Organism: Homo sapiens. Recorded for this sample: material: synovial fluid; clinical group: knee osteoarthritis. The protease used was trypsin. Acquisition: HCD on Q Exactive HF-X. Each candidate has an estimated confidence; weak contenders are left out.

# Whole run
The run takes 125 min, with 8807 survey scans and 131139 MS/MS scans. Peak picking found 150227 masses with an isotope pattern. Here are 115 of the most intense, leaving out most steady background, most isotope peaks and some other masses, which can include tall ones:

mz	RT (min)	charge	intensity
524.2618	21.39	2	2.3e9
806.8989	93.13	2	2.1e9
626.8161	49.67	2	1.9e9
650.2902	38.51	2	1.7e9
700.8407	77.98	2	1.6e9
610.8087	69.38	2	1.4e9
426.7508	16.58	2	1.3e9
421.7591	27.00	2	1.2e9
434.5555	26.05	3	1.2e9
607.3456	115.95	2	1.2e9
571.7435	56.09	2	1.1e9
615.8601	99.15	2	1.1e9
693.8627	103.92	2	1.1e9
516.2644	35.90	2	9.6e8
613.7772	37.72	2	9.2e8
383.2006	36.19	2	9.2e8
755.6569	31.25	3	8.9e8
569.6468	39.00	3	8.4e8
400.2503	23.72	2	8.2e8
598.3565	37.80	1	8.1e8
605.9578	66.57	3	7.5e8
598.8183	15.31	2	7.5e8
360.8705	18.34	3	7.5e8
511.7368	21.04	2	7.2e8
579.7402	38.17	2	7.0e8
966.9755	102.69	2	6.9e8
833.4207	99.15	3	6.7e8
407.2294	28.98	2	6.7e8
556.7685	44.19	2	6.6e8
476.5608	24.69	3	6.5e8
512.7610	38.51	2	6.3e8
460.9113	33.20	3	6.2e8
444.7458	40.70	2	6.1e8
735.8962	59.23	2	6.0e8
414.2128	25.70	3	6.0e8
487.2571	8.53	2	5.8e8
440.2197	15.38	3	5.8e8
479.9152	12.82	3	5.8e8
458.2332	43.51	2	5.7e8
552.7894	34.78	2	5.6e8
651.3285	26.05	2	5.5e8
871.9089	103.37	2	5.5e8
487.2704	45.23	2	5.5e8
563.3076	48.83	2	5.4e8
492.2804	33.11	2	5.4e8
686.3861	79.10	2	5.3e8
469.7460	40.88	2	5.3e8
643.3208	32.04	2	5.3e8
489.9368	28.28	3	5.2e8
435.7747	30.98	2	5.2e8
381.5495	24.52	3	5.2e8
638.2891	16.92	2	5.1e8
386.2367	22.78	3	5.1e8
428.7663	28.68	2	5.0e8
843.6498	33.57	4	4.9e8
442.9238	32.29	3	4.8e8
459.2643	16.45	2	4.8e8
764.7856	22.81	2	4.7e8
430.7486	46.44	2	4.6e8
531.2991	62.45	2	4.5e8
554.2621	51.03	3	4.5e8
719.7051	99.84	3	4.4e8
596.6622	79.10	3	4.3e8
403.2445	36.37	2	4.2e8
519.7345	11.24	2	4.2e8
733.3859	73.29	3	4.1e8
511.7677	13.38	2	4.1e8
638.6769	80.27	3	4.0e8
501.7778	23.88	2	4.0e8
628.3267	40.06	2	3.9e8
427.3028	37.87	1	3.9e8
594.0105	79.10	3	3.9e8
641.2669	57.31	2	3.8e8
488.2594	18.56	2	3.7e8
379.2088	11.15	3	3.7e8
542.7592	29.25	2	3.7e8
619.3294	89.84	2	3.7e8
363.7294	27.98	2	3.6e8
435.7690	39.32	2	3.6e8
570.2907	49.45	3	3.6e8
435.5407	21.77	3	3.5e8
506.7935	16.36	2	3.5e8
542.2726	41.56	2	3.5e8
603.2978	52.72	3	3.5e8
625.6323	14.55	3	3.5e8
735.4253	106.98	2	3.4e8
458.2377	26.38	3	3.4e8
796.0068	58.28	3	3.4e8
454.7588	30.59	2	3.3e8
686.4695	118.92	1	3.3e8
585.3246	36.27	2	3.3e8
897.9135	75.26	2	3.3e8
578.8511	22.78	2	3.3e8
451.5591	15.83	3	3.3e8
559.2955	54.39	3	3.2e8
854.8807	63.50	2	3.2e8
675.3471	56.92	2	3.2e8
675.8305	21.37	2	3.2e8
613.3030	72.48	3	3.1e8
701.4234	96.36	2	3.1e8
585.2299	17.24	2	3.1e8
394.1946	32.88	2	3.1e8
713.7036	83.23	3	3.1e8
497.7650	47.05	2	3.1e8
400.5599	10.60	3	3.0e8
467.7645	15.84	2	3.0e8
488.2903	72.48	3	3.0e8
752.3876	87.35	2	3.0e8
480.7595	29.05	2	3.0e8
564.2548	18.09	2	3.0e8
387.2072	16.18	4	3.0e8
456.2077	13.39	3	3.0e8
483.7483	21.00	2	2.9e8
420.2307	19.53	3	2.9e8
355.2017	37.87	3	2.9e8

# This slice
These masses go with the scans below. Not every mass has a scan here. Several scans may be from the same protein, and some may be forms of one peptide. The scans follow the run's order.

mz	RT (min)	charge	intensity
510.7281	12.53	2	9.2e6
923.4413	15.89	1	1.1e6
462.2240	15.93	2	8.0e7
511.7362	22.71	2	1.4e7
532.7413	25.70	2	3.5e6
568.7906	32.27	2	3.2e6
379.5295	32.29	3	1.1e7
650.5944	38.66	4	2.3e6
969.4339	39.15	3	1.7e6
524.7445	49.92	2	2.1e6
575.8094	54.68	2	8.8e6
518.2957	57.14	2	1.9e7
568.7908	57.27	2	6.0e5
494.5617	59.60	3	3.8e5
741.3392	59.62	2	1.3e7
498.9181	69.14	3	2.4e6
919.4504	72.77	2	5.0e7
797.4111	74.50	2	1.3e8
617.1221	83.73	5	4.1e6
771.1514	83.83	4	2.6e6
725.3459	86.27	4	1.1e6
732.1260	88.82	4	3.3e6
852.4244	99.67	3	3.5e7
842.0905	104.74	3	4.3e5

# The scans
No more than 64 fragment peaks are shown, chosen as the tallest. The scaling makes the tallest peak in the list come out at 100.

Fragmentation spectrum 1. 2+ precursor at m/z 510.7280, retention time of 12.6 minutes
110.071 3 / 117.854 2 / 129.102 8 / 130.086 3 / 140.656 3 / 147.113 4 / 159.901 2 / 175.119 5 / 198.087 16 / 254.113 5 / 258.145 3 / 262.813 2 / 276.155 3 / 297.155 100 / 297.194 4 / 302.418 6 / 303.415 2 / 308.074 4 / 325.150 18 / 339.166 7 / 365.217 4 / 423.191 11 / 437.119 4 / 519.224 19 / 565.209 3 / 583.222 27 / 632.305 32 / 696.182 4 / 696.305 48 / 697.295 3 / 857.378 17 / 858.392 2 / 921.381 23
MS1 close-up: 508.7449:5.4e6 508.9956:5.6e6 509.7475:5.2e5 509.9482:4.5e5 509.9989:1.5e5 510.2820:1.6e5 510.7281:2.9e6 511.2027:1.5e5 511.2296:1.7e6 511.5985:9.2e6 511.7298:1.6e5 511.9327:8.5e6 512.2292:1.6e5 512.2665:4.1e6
Peak labels:
147.113  y1
276.155  y2
423.191  y3
583.222  y4
696.305  y5
921.381  y8
254.113  b3
325.150  b4
129.102  y1-H2O
130.086  y1-NH3
258.145  y2-H2O
519.224  y4-CH4SO
565.209  y4-H2O
632.305  y5-CH4SO
857.378  y8-CH4SO
297.155  a4
339.166  internal-D[-18.0106]GAL
437.119  internal-C[+57.0215]M[+15.9949]E
What it could be:
#1 VD[-18.0106]GALC[+57.0215]M[+15.9949]EK, probability 0.85

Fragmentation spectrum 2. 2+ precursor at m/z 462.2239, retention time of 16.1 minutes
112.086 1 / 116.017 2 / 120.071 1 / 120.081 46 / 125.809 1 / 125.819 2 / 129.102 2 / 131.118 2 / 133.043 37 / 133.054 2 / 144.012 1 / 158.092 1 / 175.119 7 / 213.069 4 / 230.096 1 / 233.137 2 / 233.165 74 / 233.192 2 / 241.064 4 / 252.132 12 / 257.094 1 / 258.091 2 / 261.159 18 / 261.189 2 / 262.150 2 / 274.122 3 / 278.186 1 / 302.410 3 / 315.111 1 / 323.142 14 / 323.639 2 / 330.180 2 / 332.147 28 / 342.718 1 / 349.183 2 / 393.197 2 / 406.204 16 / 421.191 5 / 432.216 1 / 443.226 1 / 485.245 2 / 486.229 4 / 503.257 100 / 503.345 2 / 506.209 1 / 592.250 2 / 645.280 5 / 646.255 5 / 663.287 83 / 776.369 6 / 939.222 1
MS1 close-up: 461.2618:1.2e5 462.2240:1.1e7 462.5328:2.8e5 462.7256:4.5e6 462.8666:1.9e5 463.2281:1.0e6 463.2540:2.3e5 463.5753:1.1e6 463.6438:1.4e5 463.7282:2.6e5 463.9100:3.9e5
Peak labels:
175.119  y1
262.150  y2
349.183  y3
406.204  y4
503.257  y5
252.132  y5++
663.287  y6
332.147  y6++
776.369  y7
261.159  b2
421.191  b3
158.092  y1-NH3
485.245  y5-H2O
486.229  y5-NH3
645.280  y6-H2O
646.255  y6-NH3
323.142  y6-H2O++
233.165  a2
393.197  a3
230.096  internal-C[+57.0215]P-CO
258.091  internal-C[+57.0215]P
274.122  internal-IC[+57.0215]
315.111  internal-C[+57.0215]PG
112.086  imm(R-NH3)
120.081  imm(F)
133.043  imm(C(cam))
What it could be:
#1 FIC[+57.0215]PGSSR, probability 0.99

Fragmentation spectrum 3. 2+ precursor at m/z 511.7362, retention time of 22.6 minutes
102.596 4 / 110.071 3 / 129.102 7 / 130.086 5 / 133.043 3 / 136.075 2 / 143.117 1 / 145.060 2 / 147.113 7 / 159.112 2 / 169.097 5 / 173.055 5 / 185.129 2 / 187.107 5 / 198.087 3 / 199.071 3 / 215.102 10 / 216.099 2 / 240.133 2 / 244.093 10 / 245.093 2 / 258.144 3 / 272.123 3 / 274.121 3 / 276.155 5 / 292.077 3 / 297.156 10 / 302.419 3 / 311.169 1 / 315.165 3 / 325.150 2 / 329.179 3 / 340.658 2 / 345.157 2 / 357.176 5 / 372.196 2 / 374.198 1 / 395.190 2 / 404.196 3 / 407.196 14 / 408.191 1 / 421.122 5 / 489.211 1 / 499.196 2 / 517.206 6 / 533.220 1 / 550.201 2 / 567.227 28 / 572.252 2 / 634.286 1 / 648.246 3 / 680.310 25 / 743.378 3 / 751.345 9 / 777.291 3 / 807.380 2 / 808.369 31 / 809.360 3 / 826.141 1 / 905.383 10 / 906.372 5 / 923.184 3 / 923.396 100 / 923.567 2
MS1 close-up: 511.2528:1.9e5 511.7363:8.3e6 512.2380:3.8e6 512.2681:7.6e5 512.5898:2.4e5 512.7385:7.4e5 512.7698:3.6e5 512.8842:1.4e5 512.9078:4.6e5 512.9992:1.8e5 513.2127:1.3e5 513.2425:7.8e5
Compared with scan 1, this peptide measures about 2.02 Da heavier. Recurring here: that scan's y1 and y2. Moved by the same mass: scan 1's y8 to 923.396.
Peak labels:
147.113  y1
276.155  y2
407.196  y3
567.227  y4
680.310  y5
340.658  y5++
751.345  y6
808.369  y7
923.396  y8
215.102  b2
272.123  b3
129.102  y1-H2O
130.086  y1-NH3
258.144  y2-H2O
550.201  y4-NH3
905.383  y8-H2O
906.372  y8-NH3
325.150  b4-H2O
187.107  a2
145.060  internal-DG-CO
173.055  internal-DG
185.129  internal-AL
244.093  internal-DGA
274.121  internal-LC[+57.0215]
292.077  internal-C[+57.0215]M
345.157  internal-ALC[+57.0215]
357.176  internal-DGAL
421.122  internal-C[+57.0215]ME
133.043  imm(C(cam))
What it could be:
#1 VDGALC[+57.0215]MEK, probability 0.99

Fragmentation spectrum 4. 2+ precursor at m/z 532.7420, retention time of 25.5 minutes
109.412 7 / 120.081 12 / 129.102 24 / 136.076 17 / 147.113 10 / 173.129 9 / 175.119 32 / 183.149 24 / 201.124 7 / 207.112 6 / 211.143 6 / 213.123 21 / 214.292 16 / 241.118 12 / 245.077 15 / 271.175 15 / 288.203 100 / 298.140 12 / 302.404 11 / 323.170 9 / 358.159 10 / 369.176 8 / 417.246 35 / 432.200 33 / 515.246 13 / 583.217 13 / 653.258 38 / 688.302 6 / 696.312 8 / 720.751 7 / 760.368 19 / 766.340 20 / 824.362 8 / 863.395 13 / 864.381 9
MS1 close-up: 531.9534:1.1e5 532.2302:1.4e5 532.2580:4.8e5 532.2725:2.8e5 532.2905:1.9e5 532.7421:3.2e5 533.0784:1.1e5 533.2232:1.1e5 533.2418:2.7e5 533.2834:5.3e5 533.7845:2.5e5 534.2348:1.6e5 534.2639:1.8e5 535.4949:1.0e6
Relative to scan 1, the neutral mass is about 44.03 Da heavier. Recurring here: that scan's y1, y4 and y5. Moved by the same mass: that scan's b3 to 298.140, b4 to 369.176.
Peak labels:
147.113  y1
583.217  y4
696.312  y5
824.362  y7
241.118  b2
298.140  b3
369.176  b4
129.102  y1-H2O
760.368  y7-CH4SO
213.123  a2
What it could be:
#1 [+26.0157]-VDGALC[+57.0215]M[+15.9949]EK, probability 0.70

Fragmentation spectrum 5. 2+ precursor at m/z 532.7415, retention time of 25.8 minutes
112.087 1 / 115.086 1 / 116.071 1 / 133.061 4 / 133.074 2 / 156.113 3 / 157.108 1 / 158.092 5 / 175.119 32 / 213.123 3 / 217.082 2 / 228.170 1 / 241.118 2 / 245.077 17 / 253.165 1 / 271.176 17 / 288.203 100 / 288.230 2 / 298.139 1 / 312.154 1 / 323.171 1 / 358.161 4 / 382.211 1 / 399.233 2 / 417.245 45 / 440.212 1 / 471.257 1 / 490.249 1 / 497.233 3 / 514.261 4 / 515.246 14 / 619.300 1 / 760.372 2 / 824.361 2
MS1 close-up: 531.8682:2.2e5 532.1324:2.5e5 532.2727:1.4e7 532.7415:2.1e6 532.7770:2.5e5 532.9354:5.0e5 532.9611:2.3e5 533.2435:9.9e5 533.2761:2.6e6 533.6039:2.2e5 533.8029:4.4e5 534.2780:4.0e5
Peak labels: no assignments
What it could be: no reliable match

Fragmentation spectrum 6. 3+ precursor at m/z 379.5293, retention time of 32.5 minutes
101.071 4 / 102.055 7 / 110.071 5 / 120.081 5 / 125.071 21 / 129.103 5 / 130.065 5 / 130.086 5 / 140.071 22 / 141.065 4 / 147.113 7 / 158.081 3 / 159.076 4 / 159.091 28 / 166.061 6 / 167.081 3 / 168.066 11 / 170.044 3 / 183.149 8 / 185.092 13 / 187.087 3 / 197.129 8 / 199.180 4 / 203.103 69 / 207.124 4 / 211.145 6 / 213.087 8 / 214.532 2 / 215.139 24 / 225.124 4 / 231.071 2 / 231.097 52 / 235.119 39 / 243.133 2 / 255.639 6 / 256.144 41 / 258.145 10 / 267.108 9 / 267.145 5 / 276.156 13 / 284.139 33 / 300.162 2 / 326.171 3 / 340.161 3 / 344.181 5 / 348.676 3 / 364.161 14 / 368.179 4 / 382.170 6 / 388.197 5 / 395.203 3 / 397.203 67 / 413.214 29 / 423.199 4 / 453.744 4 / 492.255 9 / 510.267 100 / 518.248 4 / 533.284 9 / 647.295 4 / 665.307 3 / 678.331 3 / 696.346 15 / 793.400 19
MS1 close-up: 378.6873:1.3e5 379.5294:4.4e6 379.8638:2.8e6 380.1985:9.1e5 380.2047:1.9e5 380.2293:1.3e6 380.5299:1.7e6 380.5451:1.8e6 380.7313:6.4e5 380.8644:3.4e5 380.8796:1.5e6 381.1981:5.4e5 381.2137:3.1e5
Peak labels:
147.113  y1
276.156  y2
413.214  y3
510.267  y4
255.639  y4++
696.346  y5
348.676  y5++
793.400  y6
397.203  y6++
453.744  y7++
231.097  b2
344.181  b3
129.103  y1-H2O
130.086  y1-NH3
258.145  y2-H2O
395.203  y3-H2O
492.255  y4-H2O
678.331  y5-H2O
340.161  y5-NH3++
388.197  y6-H2O++
213.087  b2-H2O
326.171  b3-H2O
203.103  a2
183.149  internal-LP-CO
207.124  internal-PH-CO
211.145  internal-LP
215.139  internal-EL-CO
225.124  internal-EL-H2O
235.119  internal-PH
243.133  internal-EL
256.144  internal-PW-CO
267.108  internal-HE
284.139  internal-PW
364.161  internal-PHE
518.248  internal-PWPH
647.295  internal-PWPHE
102.055  imm(E)
110.071  imm(H)
159.091  imm(W)
What it could be:
#1 TELPWPHEK, probability 0.99

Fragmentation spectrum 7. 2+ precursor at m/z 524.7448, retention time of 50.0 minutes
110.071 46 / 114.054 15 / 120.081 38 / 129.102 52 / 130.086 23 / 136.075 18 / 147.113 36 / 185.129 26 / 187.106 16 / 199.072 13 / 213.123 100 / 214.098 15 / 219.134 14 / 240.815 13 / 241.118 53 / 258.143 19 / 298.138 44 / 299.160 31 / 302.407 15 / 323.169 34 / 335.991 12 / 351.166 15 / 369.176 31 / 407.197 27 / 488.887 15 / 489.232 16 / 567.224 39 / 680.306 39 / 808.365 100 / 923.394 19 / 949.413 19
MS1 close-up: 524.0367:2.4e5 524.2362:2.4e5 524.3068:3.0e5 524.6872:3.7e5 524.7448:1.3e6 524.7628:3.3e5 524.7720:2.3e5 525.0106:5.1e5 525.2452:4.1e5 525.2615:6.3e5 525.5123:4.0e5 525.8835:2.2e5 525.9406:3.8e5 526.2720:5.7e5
Compared with scan 3, the neutral mass is about 26.02 Da heavier. Shared peaks include scan 3's y1, y3, y4, y5, y7 and y8. Shifted by that mass: that scan's b2 to 241.118, b3 to 298.138.
Peak labels:
147.113  y1
407.197  y3
567.224  y4
680.306  y5
808.365  y7
923.394  y8
241.118  b2
298.138  b3
369.176  b4
129.102  y1-H2O
130.086  y1-NH3
258.143  y2-H2O
351.166  b4-H2O
213.123  a2
185.129  internal-AL
What it could be:
#1 [+26.0157]-VDGALC[+57.0215]MEK, probability 0.90

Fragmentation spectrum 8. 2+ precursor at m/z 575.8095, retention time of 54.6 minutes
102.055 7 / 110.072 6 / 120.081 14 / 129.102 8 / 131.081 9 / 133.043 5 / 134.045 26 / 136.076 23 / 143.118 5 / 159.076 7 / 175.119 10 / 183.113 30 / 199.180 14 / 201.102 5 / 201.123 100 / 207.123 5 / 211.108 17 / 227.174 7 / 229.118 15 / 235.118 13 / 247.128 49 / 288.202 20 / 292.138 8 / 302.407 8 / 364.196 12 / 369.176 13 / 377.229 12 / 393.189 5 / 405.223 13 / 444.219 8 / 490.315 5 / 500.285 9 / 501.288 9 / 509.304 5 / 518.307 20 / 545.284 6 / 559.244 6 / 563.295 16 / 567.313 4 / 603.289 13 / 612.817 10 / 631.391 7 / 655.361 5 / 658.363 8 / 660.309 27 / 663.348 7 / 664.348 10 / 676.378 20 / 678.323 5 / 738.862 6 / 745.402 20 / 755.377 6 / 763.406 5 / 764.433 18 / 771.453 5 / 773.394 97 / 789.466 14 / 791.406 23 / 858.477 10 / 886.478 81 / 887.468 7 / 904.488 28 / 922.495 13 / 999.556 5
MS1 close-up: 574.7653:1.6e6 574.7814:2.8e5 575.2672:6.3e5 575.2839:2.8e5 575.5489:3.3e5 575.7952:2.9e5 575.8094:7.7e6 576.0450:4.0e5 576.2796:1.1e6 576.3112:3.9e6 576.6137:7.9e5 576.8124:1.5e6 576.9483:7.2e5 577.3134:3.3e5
Peak labels:
134.045  y1
247.128  y2
764.433  y7
922.495  y9
229.118  b2
678.323  b7
791.406  b8
904.488  b9
211.108  b2-H2O
369.176  b4-H2O
603.289  b6-H2O
660.309  b7-H2O
773.394  b8-H2O
886.478  b9-H2O
999.556  b10-H2O
500.285  b10-H2O++
102.055  a1
201.123  a2
763.406  a8
131.081  internal-GT-CO
159.076  internal-GT
199.180  internal-II-CO
207.123  internal-PH-CO
227.174  internal-II
235.118  internal-PH
292.138  internal-PHG
393.189  internal-GTPH
405.223  internal-PHGI
518.307  internal-PHGII
631.391  internal-PHGIIL
110.072  imm(H)
What it could be:
#1 EVGTPHGIILD, probability 0.99

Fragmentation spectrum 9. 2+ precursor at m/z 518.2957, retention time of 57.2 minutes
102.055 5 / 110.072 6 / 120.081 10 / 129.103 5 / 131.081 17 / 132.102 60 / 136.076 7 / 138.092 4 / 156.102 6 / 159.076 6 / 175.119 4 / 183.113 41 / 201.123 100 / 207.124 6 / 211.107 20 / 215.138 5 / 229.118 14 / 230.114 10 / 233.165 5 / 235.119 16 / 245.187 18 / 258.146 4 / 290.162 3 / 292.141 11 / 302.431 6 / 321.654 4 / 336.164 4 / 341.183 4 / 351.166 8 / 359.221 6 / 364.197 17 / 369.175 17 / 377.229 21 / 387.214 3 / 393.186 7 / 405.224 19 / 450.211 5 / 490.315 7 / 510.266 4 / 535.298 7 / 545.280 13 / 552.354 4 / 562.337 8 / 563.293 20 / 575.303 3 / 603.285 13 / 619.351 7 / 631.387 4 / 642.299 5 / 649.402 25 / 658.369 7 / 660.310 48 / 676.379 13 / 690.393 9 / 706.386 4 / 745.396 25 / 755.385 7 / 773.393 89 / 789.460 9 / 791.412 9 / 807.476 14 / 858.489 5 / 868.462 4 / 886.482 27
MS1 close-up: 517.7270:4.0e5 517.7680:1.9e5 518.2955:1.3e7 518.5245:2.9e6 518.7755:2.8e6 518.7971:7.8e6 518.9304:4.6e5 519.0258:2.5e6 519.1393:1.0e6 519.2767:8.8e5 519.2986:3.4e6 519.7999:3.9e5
Against scan 8, this peptide measures about 115.03 Da lighter. The peaks in common include scan 8's b2 and b8. Shifted by that mass: scan 8's y2 to 132.102 (y1 here), y7 to 649.402 (y6 here), y9 to 807.476 (y8 here).
Peak labels:
132.102  y1
245.187  y2
552.354  y5
649.402  y6
807.476  y8
229.118  b2
791.412  b8
789.460  y8-H2O
211.107  b2-H2O
369.175  b4-H2O
603.285  b6-H2O
660.310  b7-H2O
773.393  b8-H2O
886.482  b9-H2O
102.055  a1
201.123  a2
258.146  a3
131.081  internal-GT-CO
159.076  internal-GT
207.124  internal-PH-CO
235.119  internal-PH
292.141  internal-PHG
393.186  internal-GTPH
405.224  internal-PHGI
110.072  imm(H)
What it could be:
#1 EVGTPHGIIL, probability 0.99

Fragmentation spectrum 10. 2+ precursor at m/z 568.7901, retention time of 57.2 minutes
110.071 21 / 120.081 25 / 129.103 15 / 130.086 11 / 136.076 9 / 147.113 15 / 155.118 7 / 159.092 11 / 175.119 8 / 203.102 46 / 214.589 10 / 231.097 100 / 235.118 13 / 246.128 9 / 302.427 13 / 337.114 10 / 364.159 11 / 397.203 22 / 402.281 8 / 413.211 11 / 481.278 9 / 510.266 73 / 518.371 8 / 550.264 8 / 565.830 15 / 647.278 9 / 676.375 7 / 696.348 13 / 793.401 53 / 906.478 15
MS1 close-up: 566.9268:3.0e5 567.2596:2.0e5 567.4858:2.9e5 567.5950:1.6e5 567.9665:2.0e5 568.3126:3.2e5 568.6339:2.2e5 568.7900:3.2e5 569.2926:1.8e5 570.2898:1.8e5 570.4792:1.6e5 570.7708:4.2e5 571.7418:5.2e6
Same neutral mass as scan 6, in a different charge state, but 25 min later. Recurring here: scan 6's b2, y1, y3, y4, y5, y6 and y6++.
Peak labels:
147.113  y1
413.211  y3
510.266  y4
696.348  y5
793.401  y6
397.203  y6++
906.478  y7
231.097  b2
129.103  y1-H2O
130.086  y1-NH3
203.102  a2
235.118  internal-PH
364.159  internal-PHE
110.071  imm(H)
159.092  imm(W)
What it could be:
#1 TELPWPHEK, probability 0.99

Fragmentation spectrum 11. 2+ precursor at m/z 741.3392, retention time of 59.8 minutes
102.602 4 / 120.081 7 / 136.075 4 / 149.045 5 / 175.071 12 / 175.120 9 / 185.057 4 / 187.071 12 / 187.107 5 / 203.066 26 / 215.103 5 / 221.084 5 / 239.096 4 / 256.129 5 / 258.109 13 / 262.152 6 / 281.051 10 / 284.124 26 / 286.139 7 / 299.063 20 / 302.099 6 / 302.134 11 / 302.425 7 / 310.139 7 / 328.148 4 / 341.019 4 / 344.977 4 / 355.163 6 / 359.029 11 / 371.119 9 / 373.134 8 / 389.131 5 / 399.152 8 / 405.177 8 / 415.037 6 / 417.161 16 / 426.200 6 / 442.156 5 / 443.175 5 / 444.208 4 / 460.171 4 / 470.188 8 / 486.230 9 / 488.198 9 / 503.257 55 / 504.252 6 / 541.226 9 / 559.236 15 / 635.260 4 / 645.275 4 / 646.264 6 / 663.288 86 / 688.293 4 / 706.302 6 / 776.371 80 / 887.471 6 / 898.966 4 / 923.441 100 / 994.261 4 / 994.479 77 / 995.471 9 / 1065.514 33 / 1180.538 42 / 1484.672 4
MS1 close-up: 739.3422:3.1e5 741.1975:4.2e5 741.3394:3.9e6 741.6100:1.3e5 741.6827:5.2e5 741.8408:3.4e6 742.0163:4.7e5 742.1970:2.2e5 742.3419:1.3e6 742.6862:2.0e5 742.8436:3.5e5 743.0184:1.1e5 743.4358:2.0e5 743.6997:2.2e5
Relative to scan 2, the neutral mass is about 558.23 Da heavier. Shared peaks include scan 2's y1, y2, y5, y6 and y7.
Peak labels:
175.120  y1
262.152  y2
503.257  y5
663.288  y6
776.371  y7
923.441  y8
994.479  y9
1065.514  y10
1180.538  y11
203.066  b2
302.134  b3
417.161  b4
488.198  b5
559.236  b6
706.302  b7
486.230  y5-NH3
645.275  y6-H2O
646.264  y6-NH3
185.057  b2-H2O
284.124  b3-H2O
399.152  b4-H2O
470.188  b5-H2O
541.226  b6-H2O
688.293  b7-H2O
175.071  a2
187.071  internal-DA
187.107  internal-SV
215.103  internal-VD
258.109  internal-DAA
286.139  internal-VDA
405.177  internal-DAAF
120.081  imm(F)
What it could be:
#1 DSVDAAFIC[+57.0215]PGSSR, probability 0.99

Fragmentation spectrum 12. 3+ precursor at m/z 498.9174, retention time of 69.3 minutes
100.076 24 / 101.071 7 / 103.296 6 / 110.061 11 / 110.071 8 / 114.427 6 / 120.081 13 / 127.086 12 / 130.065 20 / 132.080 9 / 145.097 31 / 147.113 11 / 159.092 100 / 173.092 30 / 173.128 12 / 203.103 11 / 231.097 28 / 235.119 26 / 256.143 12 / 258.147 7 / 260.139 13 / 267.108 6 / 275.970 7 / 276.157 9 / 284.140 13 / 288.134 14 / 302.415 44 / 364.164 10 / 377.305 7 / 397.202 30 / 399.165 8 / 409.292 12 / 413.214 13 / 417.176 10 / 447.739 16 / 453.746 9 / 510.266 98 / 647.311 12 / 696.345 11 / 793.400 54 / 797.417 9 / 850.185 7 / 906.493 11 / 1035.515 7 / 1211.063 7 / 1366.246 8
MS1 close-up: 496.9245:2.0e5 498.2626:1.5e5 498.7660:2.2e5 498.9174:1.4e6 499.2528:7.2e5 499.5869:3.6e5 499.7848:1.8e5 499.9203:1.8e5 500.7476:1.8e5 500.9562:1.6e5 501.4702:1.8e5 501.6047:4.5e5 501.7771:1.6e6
Against scan 6, this peptide measures about 358.16 Da heavier. Shared peaks include that scan's y1, y2, y3, y4, y5, y6, y6++ and y7++.
Peak labels:
147.113  y1
276.157  y2
413.214  y3
510.266  y4
696.345  y5
793.400  y6
397.202  y6++
906.493  y7
453.746  y7++
1035.515  y8
173.092  b2
258.147  y2-H2O
145.097  a2
203.103  internal-TE-CO
231.097  internal-TE
235.119  internal-PH
256.143  internal-PW-CO
260.139  internal-TW-CO
267.108  internal-HE
284.140  internal-PW
288.134  internal-TW
364.164  internal-PHE
399.165  internal-WTE-H2O
417.176  internal-WTE
110.071  imm(H)
159.092  imm(W)
What it could be:
#1 ATWTELPWPHEK, probability 0.99

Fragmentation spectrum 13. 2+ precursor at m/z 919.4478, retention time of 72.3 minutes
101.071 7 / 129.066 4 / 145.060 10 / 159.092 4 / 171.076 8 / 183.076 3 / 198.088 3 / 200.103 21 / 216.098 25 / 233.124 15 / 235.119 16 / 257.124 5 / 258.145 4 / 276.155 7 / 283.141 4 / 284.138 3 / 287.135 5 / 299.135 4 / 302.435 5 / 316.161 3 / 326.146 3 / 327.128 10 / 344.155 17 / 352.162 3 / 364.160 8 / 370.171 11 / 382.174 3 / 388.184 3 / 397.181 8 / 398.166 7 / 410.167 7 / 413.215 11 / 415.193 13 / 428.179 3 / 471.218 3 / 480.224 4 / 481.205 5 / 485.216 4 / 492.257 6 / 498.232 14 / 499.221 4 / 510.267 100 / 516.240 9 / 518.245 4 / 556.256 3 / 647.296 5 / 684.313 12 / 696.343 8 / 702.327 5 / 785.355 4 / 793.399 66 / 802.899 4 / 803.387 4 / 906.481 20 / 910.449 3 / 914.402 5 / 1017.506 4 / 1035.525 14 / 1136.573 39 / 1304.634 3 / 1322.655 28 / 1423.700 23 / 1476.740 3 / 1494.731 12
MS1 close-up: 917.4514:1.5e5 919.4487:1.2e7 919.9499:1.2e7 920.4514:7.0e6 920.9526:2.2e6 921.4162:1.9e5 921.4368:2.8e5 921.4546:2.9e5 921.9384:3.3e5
Relative to scan 12, the neutral mass is about 343.15 Da heavier. Recurring here: that scan's y2, y3, y4, y5, y6, y7 and y8. Shifted by that mass: that scan's b2 to 516.240 (b6 here).
Peak labels:
276.155  y2
413.215  y3
510.267  y4
696.343  y5
793.399  y6
906.481  y7
1035.525  y8
1136.573  y9
1322.655  y10
1423.700  y11
1494.731  y12
145.060  b2
216.098  b3
344.155  b4
415.193  b5
516.240  b6
702.327  b7
258.145  y2-H2O
492.257  y4-H2O
1017.506  y8-H2O
1304.634  y10-H2O
1476.740  y12-H2O
802.899  y13-H2O++
803.387  y13-NH3++
198.088  b3-H2O
326.146  b4-H2O
327.128  b4-NH3
397.181  b5-H2O
398.166  b5-NH3
498.232  b6-H2O
684.313  b7-H2O
785.355  b8-H2O
914.402  b9-H2O
316.161  a4
910.449  parent-H2O++
129.066  internal-GA
200.103  internal-AQ
235.119  internal-PH
257.124  internal-GAQ
284.138  internal-PW
364.160  internal-PHE
647.296  internal-PWPHE
101.071  imm(Q)
159.092  imm(W)
What it could be:
#1 SGAQATWTELPWPHEK, probability 0.99

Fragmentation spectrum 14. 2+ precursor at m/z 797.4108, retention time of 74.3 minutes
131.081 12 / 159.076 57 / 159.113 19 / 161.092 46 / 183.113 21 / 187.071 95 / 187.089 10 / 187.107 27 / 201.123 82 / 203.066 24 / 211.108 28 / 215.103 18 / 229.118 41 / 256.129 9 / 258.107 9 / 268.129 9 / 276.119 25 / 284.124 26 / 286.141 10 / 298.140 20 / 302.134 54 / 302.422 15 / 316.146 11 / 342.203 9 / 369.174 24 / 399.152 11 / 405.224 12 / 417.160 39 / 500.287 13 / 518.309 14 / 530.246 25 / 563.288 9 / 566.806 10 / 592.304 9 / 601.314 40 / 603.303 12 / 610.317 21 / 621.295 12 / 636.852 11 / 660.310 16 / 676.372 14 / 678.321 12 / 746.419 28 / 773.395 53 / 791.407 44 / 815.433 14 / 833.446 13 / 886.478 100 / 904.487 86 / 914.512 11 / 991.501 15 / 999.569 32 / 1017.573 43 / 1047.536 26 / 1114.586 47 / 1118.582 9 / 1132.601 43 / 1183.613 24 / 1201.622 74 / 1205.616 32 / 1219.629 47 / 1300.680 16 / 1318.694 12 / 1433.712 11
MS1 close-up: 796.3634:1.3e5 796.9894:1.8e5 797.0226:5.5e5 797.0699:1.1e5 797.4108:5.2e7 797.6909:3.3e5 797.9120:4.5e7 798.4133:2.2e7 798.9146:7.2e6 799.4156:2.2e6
Against scan 8, the neutral mass is about 443.20 Da heavier. The peaks in common include scan 8's b2, b7, b8 and b9.
Peak labels:
161.092  y2
276.119  y3
229.118  b2
286.141  b3
621.295  b6
678.321  b7
791.407  b8
904.487  b9
1017.573  b10
1132.601  b11
566.806  b11++
1219.629  b12
610.317  b12++
1318.694  b13
1433.712  b14
258.107  y3-H2O
211.108  b2-H2O
268.129  b3-H2O
369.174  b4-H2O
660.310  b7-H2O
773.395  b8-H2O
886.478  b9-H2O
999.569  b10-H2O
500.287  b10-H2O++
1114.586  b11-H2O
1201.622  b12-H2O
601.314  b12-H2O++
1300.680  b13-H2O
201.123  a2
131.081  internal-GT-CO
159.076  internal-GT
159.113  internal-SV-CO
187.071  internal-DA
187.107  internal-SV
203.066  internal-DS
215.103  internal-VD
256.129  internal-GTP
284.124  internal-DSV-H2O
302.134  internal-DSV
342.203  internal-ILD
405.224  internal-PHGI
417.160  internal-DSVD
518.309  internal-PHGII
What it could be:
#1 EVGTPHGIILDSVDAA, probability 0.99

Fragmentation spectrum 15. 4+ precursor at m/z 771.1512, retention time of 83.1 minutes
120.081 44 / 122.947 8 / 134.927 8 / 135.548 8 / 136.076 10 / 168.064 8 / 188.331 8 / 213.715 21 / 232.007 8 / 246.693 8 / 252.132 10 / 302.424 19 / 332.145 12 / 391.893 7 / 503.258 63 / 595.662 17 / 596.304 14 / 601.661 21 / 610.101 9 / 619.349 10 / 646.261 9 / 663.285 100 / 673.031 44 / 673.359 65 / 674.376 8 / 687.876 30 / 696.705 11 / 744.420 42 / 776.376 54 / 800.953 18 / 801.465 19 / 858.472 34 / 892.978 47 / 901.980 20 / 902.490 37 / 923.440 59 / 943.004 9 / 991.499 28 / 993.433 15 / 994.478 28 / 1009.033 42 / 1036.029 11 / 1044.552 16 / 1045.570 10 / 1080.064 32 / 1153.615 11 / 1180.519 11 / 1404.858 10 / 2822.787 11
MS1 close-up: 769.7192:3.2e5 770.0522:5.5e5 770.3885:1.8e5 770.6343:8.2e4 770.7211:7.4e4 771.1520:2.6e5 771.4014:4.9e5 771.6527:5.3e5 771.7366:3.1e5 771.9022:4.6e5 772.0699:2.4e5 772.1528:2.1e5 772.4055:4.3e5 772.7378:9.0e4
Peak labels:
503.258  y5
252.132  y5++
663.285  y6
332.145  y6++
776.376  y7
923.440  y8
994.478  y9
1180.519  y11
687.876  b12++
744.420  b13++
800.953  b14++
858.472  b15++
901.980  b16++
601.661  b16+++
1009.033  b18++
673.031  b18+++
1044.552  b19++
696.705  b19+++
1080.064  b20++
1153.615  b21++
646.261  y6-NH3
892.978  b16-H2O++
943.004  b17-NH3++
1036.029  b19-NH3++
120.081  imm(F)
902.490  b16++ iso1
What it could be:
#1 RLEK[+57.0215]EVGTPHGIILDSVDAAFIC[+57.0215]PGSSR, probability 0.20
#2 RLEKEVGTPH[+57.0215]GIILDSVDAAFIC[+57.0215]PGSSR, probability 0.15
Positional isomers that this scan does not fully resolve.

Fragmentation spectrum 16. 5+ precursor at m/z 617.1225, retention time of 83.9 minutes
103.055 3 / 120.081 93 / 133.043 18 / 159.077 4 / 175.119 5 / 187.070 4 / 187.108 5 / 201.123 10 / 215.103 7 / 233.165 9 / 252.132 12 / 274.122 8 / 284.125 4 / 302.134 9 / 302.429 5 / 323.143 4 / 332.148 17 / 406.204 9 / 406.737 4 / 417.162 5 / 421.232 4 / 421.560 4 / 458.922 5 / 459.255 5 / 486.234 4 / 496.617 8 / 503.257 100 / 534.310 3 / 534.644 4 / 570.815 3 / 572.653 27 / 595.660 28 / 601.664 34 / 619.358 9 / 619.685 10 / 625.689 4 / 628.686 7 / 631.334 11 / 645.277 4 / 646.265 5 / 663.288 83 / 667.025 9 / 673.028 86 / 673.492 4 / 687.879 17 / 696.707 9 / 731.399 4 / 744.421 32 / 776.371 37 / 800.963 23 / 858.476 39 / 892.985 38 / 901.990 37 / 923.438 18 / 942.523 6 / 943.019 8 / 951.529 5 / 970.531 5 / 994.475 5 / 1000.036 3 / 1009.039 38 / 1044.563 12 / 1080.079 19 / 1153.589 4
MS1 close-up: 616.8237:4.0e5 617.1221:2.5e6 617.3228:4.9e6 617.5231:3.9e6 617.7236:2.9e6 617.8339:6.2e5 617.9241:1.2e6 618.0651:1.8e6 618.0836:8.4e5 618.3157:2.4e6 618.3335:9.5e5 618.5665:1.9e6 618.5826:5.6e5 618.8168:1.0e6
Relative to scan 11, this peptide measures about 1599.91 Da heavier. The peaks in common include that scan's y1, y5, y6, y7, y8 and y9.
Peak labels:
175.119  y1
406.204  y4
503.257  y5
252.132  y5++
663.288  y6
332.148  y6++
776.371  y7
923.438  y8
994.475  y9
406.737  b6++
970.531  b8
631.334  b11++
687.879  b12++
458.922  b12+++
744.421  b13++
496.617  b13+++
800.963  b14++
534.310  b14+++
858.476  b15++
572.653  b15+++
901.990  b16++
601.664  b16+++
951.529  b17++
1009.039  b18++
673.028  b18+++
1044.563  b19++
696.707  b19+++
1080.079  b20++
486.234  y5-NH3
645.277  y6-H2O
646.265  y6-NH3
323.143  y6-H2O++
892.985  b16-H2O++
942.523  b17-H2O++
943.019  b17-NH3++
1000.036  b18-H2O++
159.077  internal-GT
187.070  internal-DA
187.108  internal-SV
215.103  internal-VD
274.122  internal-IC[+57.0215]
284.125  internal-DSV-H2O
302.134  internal-DSV
417.162  internal-DSVD
120.081  imm(F)
133.043  imm(C(cam))
459.255  b12+++ iso1
534.644  b14+++ iso1
What it could be:
#1 RLEK[+57.0215]EVGTPHGIILDSVDAAFIC[+57.0215]PGSSR, probability 0.55
#2 RLEKE[+57.0215]VGTPHGIILDSVDAAFIC[+57.0215]PGSSR, probability 0.05
#3 RLE[+57.0215]KEVGTPHGIILDSVDAAFIC[+57.0215]PGSSR, probability 0.05
Positional isomers that this scan does not fully resolve.

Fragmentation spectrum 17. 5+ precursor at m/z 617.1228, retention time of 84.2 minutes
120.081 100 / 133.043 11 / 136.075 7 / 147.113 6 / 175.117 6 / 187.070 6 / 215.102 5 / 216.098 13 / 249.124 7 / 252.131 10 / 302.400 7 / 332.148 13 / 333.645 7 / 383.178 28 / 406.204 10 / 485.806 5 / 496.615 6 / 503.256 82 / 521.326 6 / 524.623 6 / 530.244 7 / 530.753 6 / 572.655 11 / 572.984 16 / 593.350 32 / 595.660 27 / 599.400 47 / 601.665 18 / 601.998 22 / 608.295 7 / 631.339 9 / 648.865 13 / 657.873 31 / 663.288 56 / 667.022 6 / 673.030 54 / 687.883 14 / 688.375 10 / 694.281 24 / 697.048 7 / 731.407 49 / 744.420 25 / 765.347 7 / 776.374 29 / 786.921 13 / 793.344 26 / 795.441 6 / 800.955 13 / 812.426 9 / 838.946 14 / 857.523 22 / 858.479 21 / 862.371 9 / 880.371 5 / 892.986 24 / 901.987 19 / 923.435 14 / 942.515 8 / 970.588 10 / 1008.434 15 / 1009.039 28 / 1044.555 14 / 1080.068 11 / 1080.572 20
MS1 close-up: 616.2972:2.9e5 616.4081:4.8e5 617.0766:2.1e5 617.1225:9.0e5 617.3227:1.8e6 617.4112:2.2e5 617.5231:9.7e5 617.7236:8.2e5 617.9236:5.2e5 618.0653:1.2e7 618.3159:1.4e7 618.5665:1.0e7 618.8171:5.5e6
Peak labels:
175.117  y1
406.204  y4
503.256  y5
252.131  y5++
663.288  y6
332.148  y6++
776.374  y7
923.435  y8
631.339  b11++
687.883  b12++
744.420  b13++
496.615  b13+++
800.955  b14++
858.479  b15++
572.655  b15+++
901.987  b16++
601.665  b16+++
1009.039  b18++
673.030  b18+++
1044.555  b19++
1080.068  b20++
795.441  b6-NH3
892.986  b16-H2O++
942.515  b17-H2O++
187.070  internal-DA
215.102  internal-VD
120.081  imm(F)
133.043  imm(C(cam))
572.984  b15+++ iso1
601.998  b16+++ iso1
1080.572  b20++ iso1
What it could be:
#1 RLEK[+57.0215]EVGTPHGIILDSVDAAFIC[+57.0215]PGSSR, probability 0.35
#2 RLEKEVGTPH[+57.0215]GIILDSVDAAFIC[+57.0215]PGSSR, probability 0.30
Positional isomers that this scan does not fully resolve.

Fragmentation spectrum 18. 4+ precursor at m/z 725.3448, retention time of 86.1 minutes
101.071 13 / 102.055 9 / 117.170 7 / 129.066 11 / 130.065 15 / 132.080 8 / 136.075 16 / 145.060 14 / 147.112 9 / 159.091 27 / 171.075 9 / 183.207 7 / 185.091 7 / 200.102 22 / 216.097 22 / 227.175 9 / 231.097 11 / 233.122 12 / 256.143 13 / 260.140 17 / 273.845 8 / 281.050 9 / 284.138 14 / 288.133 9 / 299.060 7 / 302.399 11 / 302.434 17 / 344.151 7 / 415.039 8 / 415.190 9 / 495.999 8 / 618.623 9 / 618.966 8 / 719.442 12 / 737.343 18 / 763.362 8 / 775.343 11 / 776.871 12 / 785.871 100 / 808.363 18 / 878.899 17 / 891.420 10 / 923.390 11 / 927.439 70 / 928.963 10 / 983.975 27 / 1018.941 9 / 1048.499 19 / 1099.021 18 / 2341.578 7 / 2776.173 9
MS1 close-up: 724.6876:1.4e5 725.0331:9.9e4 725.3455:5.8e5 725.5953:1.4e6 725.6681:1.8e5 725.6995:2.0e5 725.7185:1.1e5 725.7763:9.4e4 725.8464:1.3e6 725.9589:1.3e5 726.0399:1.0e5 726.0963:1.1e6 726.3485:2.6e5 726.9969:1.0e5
Peak labels:
147.112  y1
808.363  y7
923.390  y8
737.343  y12++
785.871  y13++
878.899  y14++
927.439  y15++
618.623  y15+++
983.975  y16++
1048.499  y17++
1099.021  y18++
145.060  b2
216.097  b3
344.151  b4
415.190  b5
130.065  y2-NH3++
776.871  y13-H2O++
129.066  internal-GA
200.102  internal-AQ
231.097  internal-TE
256.143  internal-PW-CO
260.140  internal-TW-CO
284.138  internal-PW
288.133  internal-TW
101.071  imm(Q)
102.055  imm(E)
159.091  imm(W)
What it could be:
#1 SGAQATWTELPWPHEK[+57.0215]VDGALC[+57.0215]MEK, probability 0.40
#2 SGAQATWTELPWPH[+57.0215]EKVDGALC[+57.0215]MEK, probability 0.30
Positional isomers that this scan does not fully resolve.

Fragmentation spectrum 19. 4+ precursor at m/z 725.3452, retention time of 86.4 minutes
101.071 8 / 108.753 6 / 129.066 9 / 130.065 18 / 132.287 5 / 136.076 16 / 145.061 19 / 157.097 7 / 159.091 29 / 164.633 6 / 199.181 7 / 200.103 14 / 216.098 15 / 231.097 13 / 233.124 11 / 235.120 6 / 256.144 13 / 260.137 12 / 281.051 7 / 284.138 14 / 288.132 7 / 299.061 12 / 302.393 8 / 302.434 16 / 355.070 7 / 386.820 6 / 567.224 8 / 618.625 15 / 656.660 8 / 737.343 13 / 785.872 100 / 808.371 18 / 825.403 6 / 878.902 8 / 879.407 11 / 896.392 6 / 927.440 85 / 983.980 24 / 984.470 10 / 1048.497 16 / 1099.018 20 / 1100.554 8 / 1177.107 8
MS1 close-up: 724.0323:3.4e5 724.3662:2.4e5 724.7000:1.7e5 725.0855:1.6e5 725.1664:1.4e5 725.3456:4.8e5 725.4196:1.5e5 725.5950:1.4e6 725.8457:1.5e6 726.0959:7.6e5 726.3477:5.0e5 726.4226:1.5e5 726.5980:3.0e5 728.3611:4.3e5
Peak labels:
567.224  y4
808.371  y7
737.343  y12++
785.872  y13++
878.902  y14++
927.440  y15++
618.625  y15+++
983.980  y16++
1048.497  y17++
1099.018  y18++
145.061  b2
216.098  b3
129.066  internal-GA
200.103  internal-AQ
231.097  internal-TE
235.120  internal-PH
256.144  internal-PW-CO
260.137  internal-TW-CO
284.138  internal-PW
288.132  internal-TW
101.071  imm(Q)
159.091  imm(W)
879.407  y14++ iso1
What it could be:
#1 SGAQATWTELPWPHEK[+57.0215]VDGALC[+57.0215]MEK, probability 0.20
#2 SGAQATWTELPWPH[+57.0215]EKVDGALC[+57.0215]MEK, probability 0.15
Positional isomers that this scan does not fully resolve.

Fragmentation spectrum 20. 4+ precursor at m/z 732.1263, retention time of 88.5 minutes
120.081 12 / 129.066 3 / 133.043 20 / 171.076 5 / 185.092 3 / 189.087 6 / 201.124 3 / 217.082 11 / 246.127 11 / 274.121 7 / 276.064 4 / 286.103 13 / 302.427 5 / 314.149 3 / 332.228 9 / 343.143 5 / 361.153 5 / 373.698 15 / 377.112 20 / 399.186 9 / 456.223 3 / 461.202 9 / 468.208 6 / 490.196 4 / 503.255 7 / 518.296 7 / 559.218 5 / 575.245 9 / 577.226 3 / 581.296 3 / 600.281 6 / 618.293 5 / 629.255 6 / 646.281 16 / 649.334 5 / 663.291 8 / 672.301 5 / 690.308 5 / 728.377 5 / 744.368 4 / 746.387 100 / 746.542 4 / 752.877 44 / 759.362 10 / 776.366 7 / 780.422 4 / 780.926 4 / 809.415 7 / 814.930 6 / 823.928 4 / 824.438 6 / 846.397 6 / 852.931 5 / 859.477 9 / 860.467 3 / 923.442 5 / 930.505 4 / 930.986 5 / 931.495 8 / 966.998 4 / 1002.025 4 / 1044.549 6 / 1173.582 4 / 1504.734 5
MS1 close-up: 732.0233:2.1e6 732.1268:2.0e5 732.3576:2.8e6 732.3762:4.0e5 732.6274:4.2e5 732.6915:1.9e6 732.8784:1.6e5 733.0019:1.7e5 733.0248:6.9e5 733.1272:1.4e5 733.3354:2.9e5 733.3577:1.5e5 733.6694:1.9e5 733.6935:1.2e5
Peak labels:
503.255  y5
663.291  y6
776.366  y7
923.442  y8
780.422  b14++
823.928  b15++
930.986  b17++
1002.025  b19++
814.930  b15-H2O++
120.081  imm(F)
133.043  imm(C(cam))
780.926  b14++ iso1
931.495  b17++ iso1
What it could be:
#1 LEK[+57.0215]EVGTPHGIILDSVDAAFIC[+57.0215]PGSSR, probability 0.15
#2 LEKEVGTPH[+57.0215]GIILDSVDAAFIC[+57.0215]PGSSR, probability 0.10
Positional isomers that this scan does not fully resolve.

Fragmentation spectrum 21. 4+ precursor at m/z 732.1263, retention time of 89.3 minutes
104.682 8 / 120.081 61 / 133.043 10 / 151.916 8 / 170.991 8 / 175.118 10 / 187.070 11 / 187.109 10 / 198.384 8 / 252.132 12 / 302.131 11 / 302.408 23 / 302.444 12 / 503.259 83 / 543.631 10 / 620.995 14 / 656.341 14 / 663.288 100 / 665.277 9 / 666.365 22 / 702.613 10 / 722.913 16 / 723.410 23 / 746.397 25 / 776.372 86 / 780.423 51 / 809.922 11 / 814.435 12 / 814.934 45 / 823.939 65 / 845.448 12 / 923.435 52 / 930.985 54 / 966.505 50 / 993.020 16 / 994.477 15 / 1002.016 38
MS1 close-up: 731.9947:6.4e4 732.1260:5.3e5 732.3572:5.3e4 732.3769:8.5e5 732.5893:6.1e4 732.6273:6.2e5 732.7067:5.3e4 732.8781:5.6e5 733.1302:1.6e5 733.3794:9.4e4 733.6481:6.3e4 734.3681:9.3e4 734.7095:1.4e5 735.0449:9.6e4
Peak labels:
175.118  y1
503.259  y5
252.132  y5++
663.288  y6
776.372  y7
923.435  y8
994.477  y9
814.435  b7
666.365  b12++
722.913  b13++
780.423  b14++
823.939  b15++
930.985  b17++
620.995  b17+++
966.505  b18++
1002.016  b19++
814.934  b15-H2O++
993.020  b19-H2O++
187.070  internal-DA
187.109  internal-SV
120.081  imm(F)
133.043  imm(C(cam))
723.410  b13++ iso1
What it could be:
#1 LEK[+57.0215]EVGTPHGIILDSVDAAFIC[+57.0215]PGSSR, probability 0.25
#2 LEKEVGTPH[+57.0215]GIILDSVDAAFIC[+57.0215]PGSSR, probability 0.10
Positional isomers that this scan does not fully resolve.

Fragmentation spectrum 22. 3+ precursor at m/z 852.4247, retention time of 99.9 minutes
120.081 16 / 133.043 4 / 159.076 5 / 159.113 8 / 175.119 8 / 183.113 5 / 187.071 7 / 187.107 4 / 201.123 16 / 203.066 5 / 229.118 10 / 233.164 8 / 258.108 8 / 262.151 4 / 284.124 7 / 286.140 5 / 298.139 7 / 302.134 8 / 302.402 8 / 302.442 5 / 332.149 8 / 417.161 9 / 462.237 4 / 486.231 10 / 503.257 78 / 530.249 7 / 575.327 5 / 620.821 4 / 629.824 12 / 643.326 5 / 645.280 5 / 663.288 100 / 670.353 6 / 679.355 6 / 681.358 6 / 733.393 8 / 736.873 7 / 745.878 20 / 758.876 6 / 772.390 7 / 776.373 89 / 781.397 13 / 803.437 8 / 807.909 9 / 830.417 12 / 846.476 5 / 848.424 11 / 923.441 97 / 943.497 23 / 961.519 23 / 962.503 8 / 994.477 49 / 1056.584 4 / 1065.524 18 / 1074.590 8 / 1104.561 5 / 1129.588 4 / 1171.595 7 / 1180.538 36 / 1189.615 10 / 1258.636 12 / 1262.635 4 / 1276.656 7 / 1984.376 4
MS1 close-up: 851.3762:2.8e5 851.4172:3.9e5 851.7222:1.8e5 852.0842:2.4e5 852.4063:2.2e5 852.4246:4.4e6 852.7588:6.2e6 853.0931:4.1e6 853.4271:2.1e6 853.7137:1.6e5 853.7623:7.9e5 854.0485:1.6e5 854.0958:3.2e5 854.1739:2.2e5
Compared with scan 11, this peptide measures about 1073.59 Da heavier. Shared peaks include scan 11's y2, y5, y6, y7, y8, y9, y10 and y11. Moved by the same mass: scan 11's b2 to 1276.656 (b12 here).
Peak labels:
175.119  y1
262.151  y2
503.257  y5
663.288  y6
332.149  y6++
776.373  y7
923.441  y8
994.477  y9
1065.524  y10
1180.538  y11
229.118  b2
286.140  b3
848.424  b8
961.519  b9
1074.590  b10
1189.615  b11
1276.656  b12
745.878  b14++
781.397  b15++
486.231  y5-NH3
645.280  y6-H2O
830.417  b8-H2O
943.497  b9-H2O
1056.584  b10-H2O
1258.636  b12-H2O
629.824  b12-H2O++
679.355  b13-H2O++
736.873  b14-H2O++
772.390  b15-H2O++
807.909  b16-H2O++
201.123  a2
159.076  internal-GT
159.113  internal-SV-CO
187.071  internal-DA
187.107  internal-SV
203.066  internal-DS
258.108  internal-DAA
284.124  internal-DSV-H2O
302.134  internal-DSV
417.161  internal-DSVD
575.327  internal-PH[+57.0215]GII
120.081  imm(F)
133.043  imm(C(cam))
What it could be:
#1 EVGTPH[+57.0215]GIILDSVDAAFIC[+57.0215]PGSSR, probability 0.70

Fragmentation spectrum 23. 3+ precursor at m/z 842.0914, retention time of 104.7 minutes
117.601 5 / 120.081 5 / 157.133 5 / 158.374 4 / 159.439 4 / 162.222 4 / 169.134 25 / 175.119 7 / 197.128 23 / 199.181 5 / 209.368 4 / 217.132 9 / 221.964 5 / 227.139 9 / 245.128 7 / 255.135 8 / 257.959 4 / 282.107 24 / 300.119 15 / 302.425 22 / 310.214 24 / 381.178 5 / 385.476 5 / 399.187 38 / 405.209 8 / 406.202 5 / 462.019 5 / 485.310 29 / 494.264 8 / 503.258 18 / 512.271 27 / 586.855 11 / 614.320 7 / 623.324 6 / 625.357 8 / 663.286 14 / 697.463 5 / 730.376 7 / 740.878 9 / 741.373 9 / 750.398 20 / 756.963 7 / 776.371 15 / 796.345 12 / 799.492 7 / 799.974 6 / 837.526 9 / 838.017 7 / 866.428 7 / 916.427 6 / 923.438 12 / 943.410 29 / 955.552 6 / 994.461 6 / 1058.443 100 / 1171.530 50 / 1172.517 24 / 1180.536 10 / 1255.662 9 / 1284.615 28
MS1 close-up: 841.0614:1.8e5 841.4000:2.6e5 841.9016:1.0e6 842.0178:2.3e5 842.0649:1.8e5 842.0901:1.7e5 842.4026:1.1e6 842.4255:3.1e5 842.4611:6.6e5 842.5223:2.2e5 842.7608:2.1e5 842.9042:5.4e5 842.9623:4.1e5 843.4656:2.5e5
Peak labels:
175.119  y1
406.202  y4
503.258  y5
663.286  y6
776.371  y7
923.438  y8
994.461  y9
1180.536  y11
255.135  b2
623.324  b12++
730.376  b14++
245.128  y2-NH3
614.320  b12-H2O++
227.139  a2
120.081  imm(F)
What it could be:
#1 [+26.0157]-EVGTPHGIILDSVDAAFIC[+57.0215]PGSSR, probability 0.35

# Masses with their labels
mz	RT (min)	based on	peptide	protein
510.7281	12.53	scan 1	VD[-18.0106]GALC[+57.0215]M[+15.9949]EK	HPX
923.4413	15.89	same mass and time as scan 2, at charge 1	FIC[+57.0215]PGSSR	HPX
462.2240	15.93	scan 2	FIC[+57.0215]PGSSR	HPX
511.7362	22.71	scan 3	VDGALC[+57.0215]MEK	HPX
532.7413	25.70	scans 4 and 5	[+26.0157]-VDGALC[+57.0215]M[+15.9949]EK (uncertain)	HPX, if the peptide is right
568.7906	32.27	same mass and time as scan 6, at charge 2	TELPWPHEK	HPX
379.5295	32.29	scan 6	TELPWPHEK	HPX
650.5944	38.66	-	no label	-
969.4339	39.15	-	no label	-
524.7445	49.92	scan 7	[+26.0157]-VDGALC[+57.0215]MEK	HPX
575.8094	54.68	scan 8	EVGTPHGIILD	HPX
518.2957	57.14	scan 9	EVGTPHGIIL	HPX
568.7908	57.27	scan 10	TELPWPHEK	HPX
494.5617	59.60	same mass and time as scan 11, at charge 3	DSVDAAFIC[+57.0215]PGSSR	HPX
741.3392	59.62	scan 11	DSVDAAFIC[+57.0215]PGSSR	HPX
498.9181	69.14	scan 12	ATWTELPWPHEK	HPX
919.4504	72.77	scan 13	SGAQATWTELPWPHEK	HPX
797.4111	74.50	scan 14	EVGTPHGIILDSVDAA	HPX
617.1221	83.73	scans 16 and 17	RLEK[+57.0215]EVGTPHGIILDSVDAAFIC[+57.0215]PGSSR (uncertain)	HPX, if the peptide is right
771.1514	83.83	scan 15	RLEK[+57.0215]EVGTPHGIILDSVDAAFIC[+57.0215]PGSSR (only a guess)	HPX, if the peptide is right
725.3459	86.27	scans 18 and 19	SGAQATWTELPWPHEK[+57.0215]VDGALC[+57.0215]MEK (only a guess)	HPX, if the peptide is right
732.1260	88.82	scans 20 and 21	LEK[+57.0215]EVGTPHGIILDSVDAAFIC[+57.0215]PGSSR (only a guess)	HPX, if the peptide is right
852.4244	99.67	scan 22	EVGTPH[+57.0215]GIILDSVDAAFIC[+57.0215]PGSSR (uncertain)	HPX, if the peptide is right
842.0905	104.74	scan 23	[+26.0157]-EVGTPHGIILDSVDAAFIC[+57.0215]PGSSR (only a guess)	HPX, if the peptide is right

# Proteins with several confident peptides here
- Scans 1, 2, 3, 6, 7, 8, 9, 10, 11, 12, 13 and 14: 9 peptides of Hemopexin (HPX, P02790). These scans cover residues 348-371 and 387-411 of its 462 residues. Scans 4, 15, 16, 17, 18, 19, 20, 21, 22 and 23 may belong here too.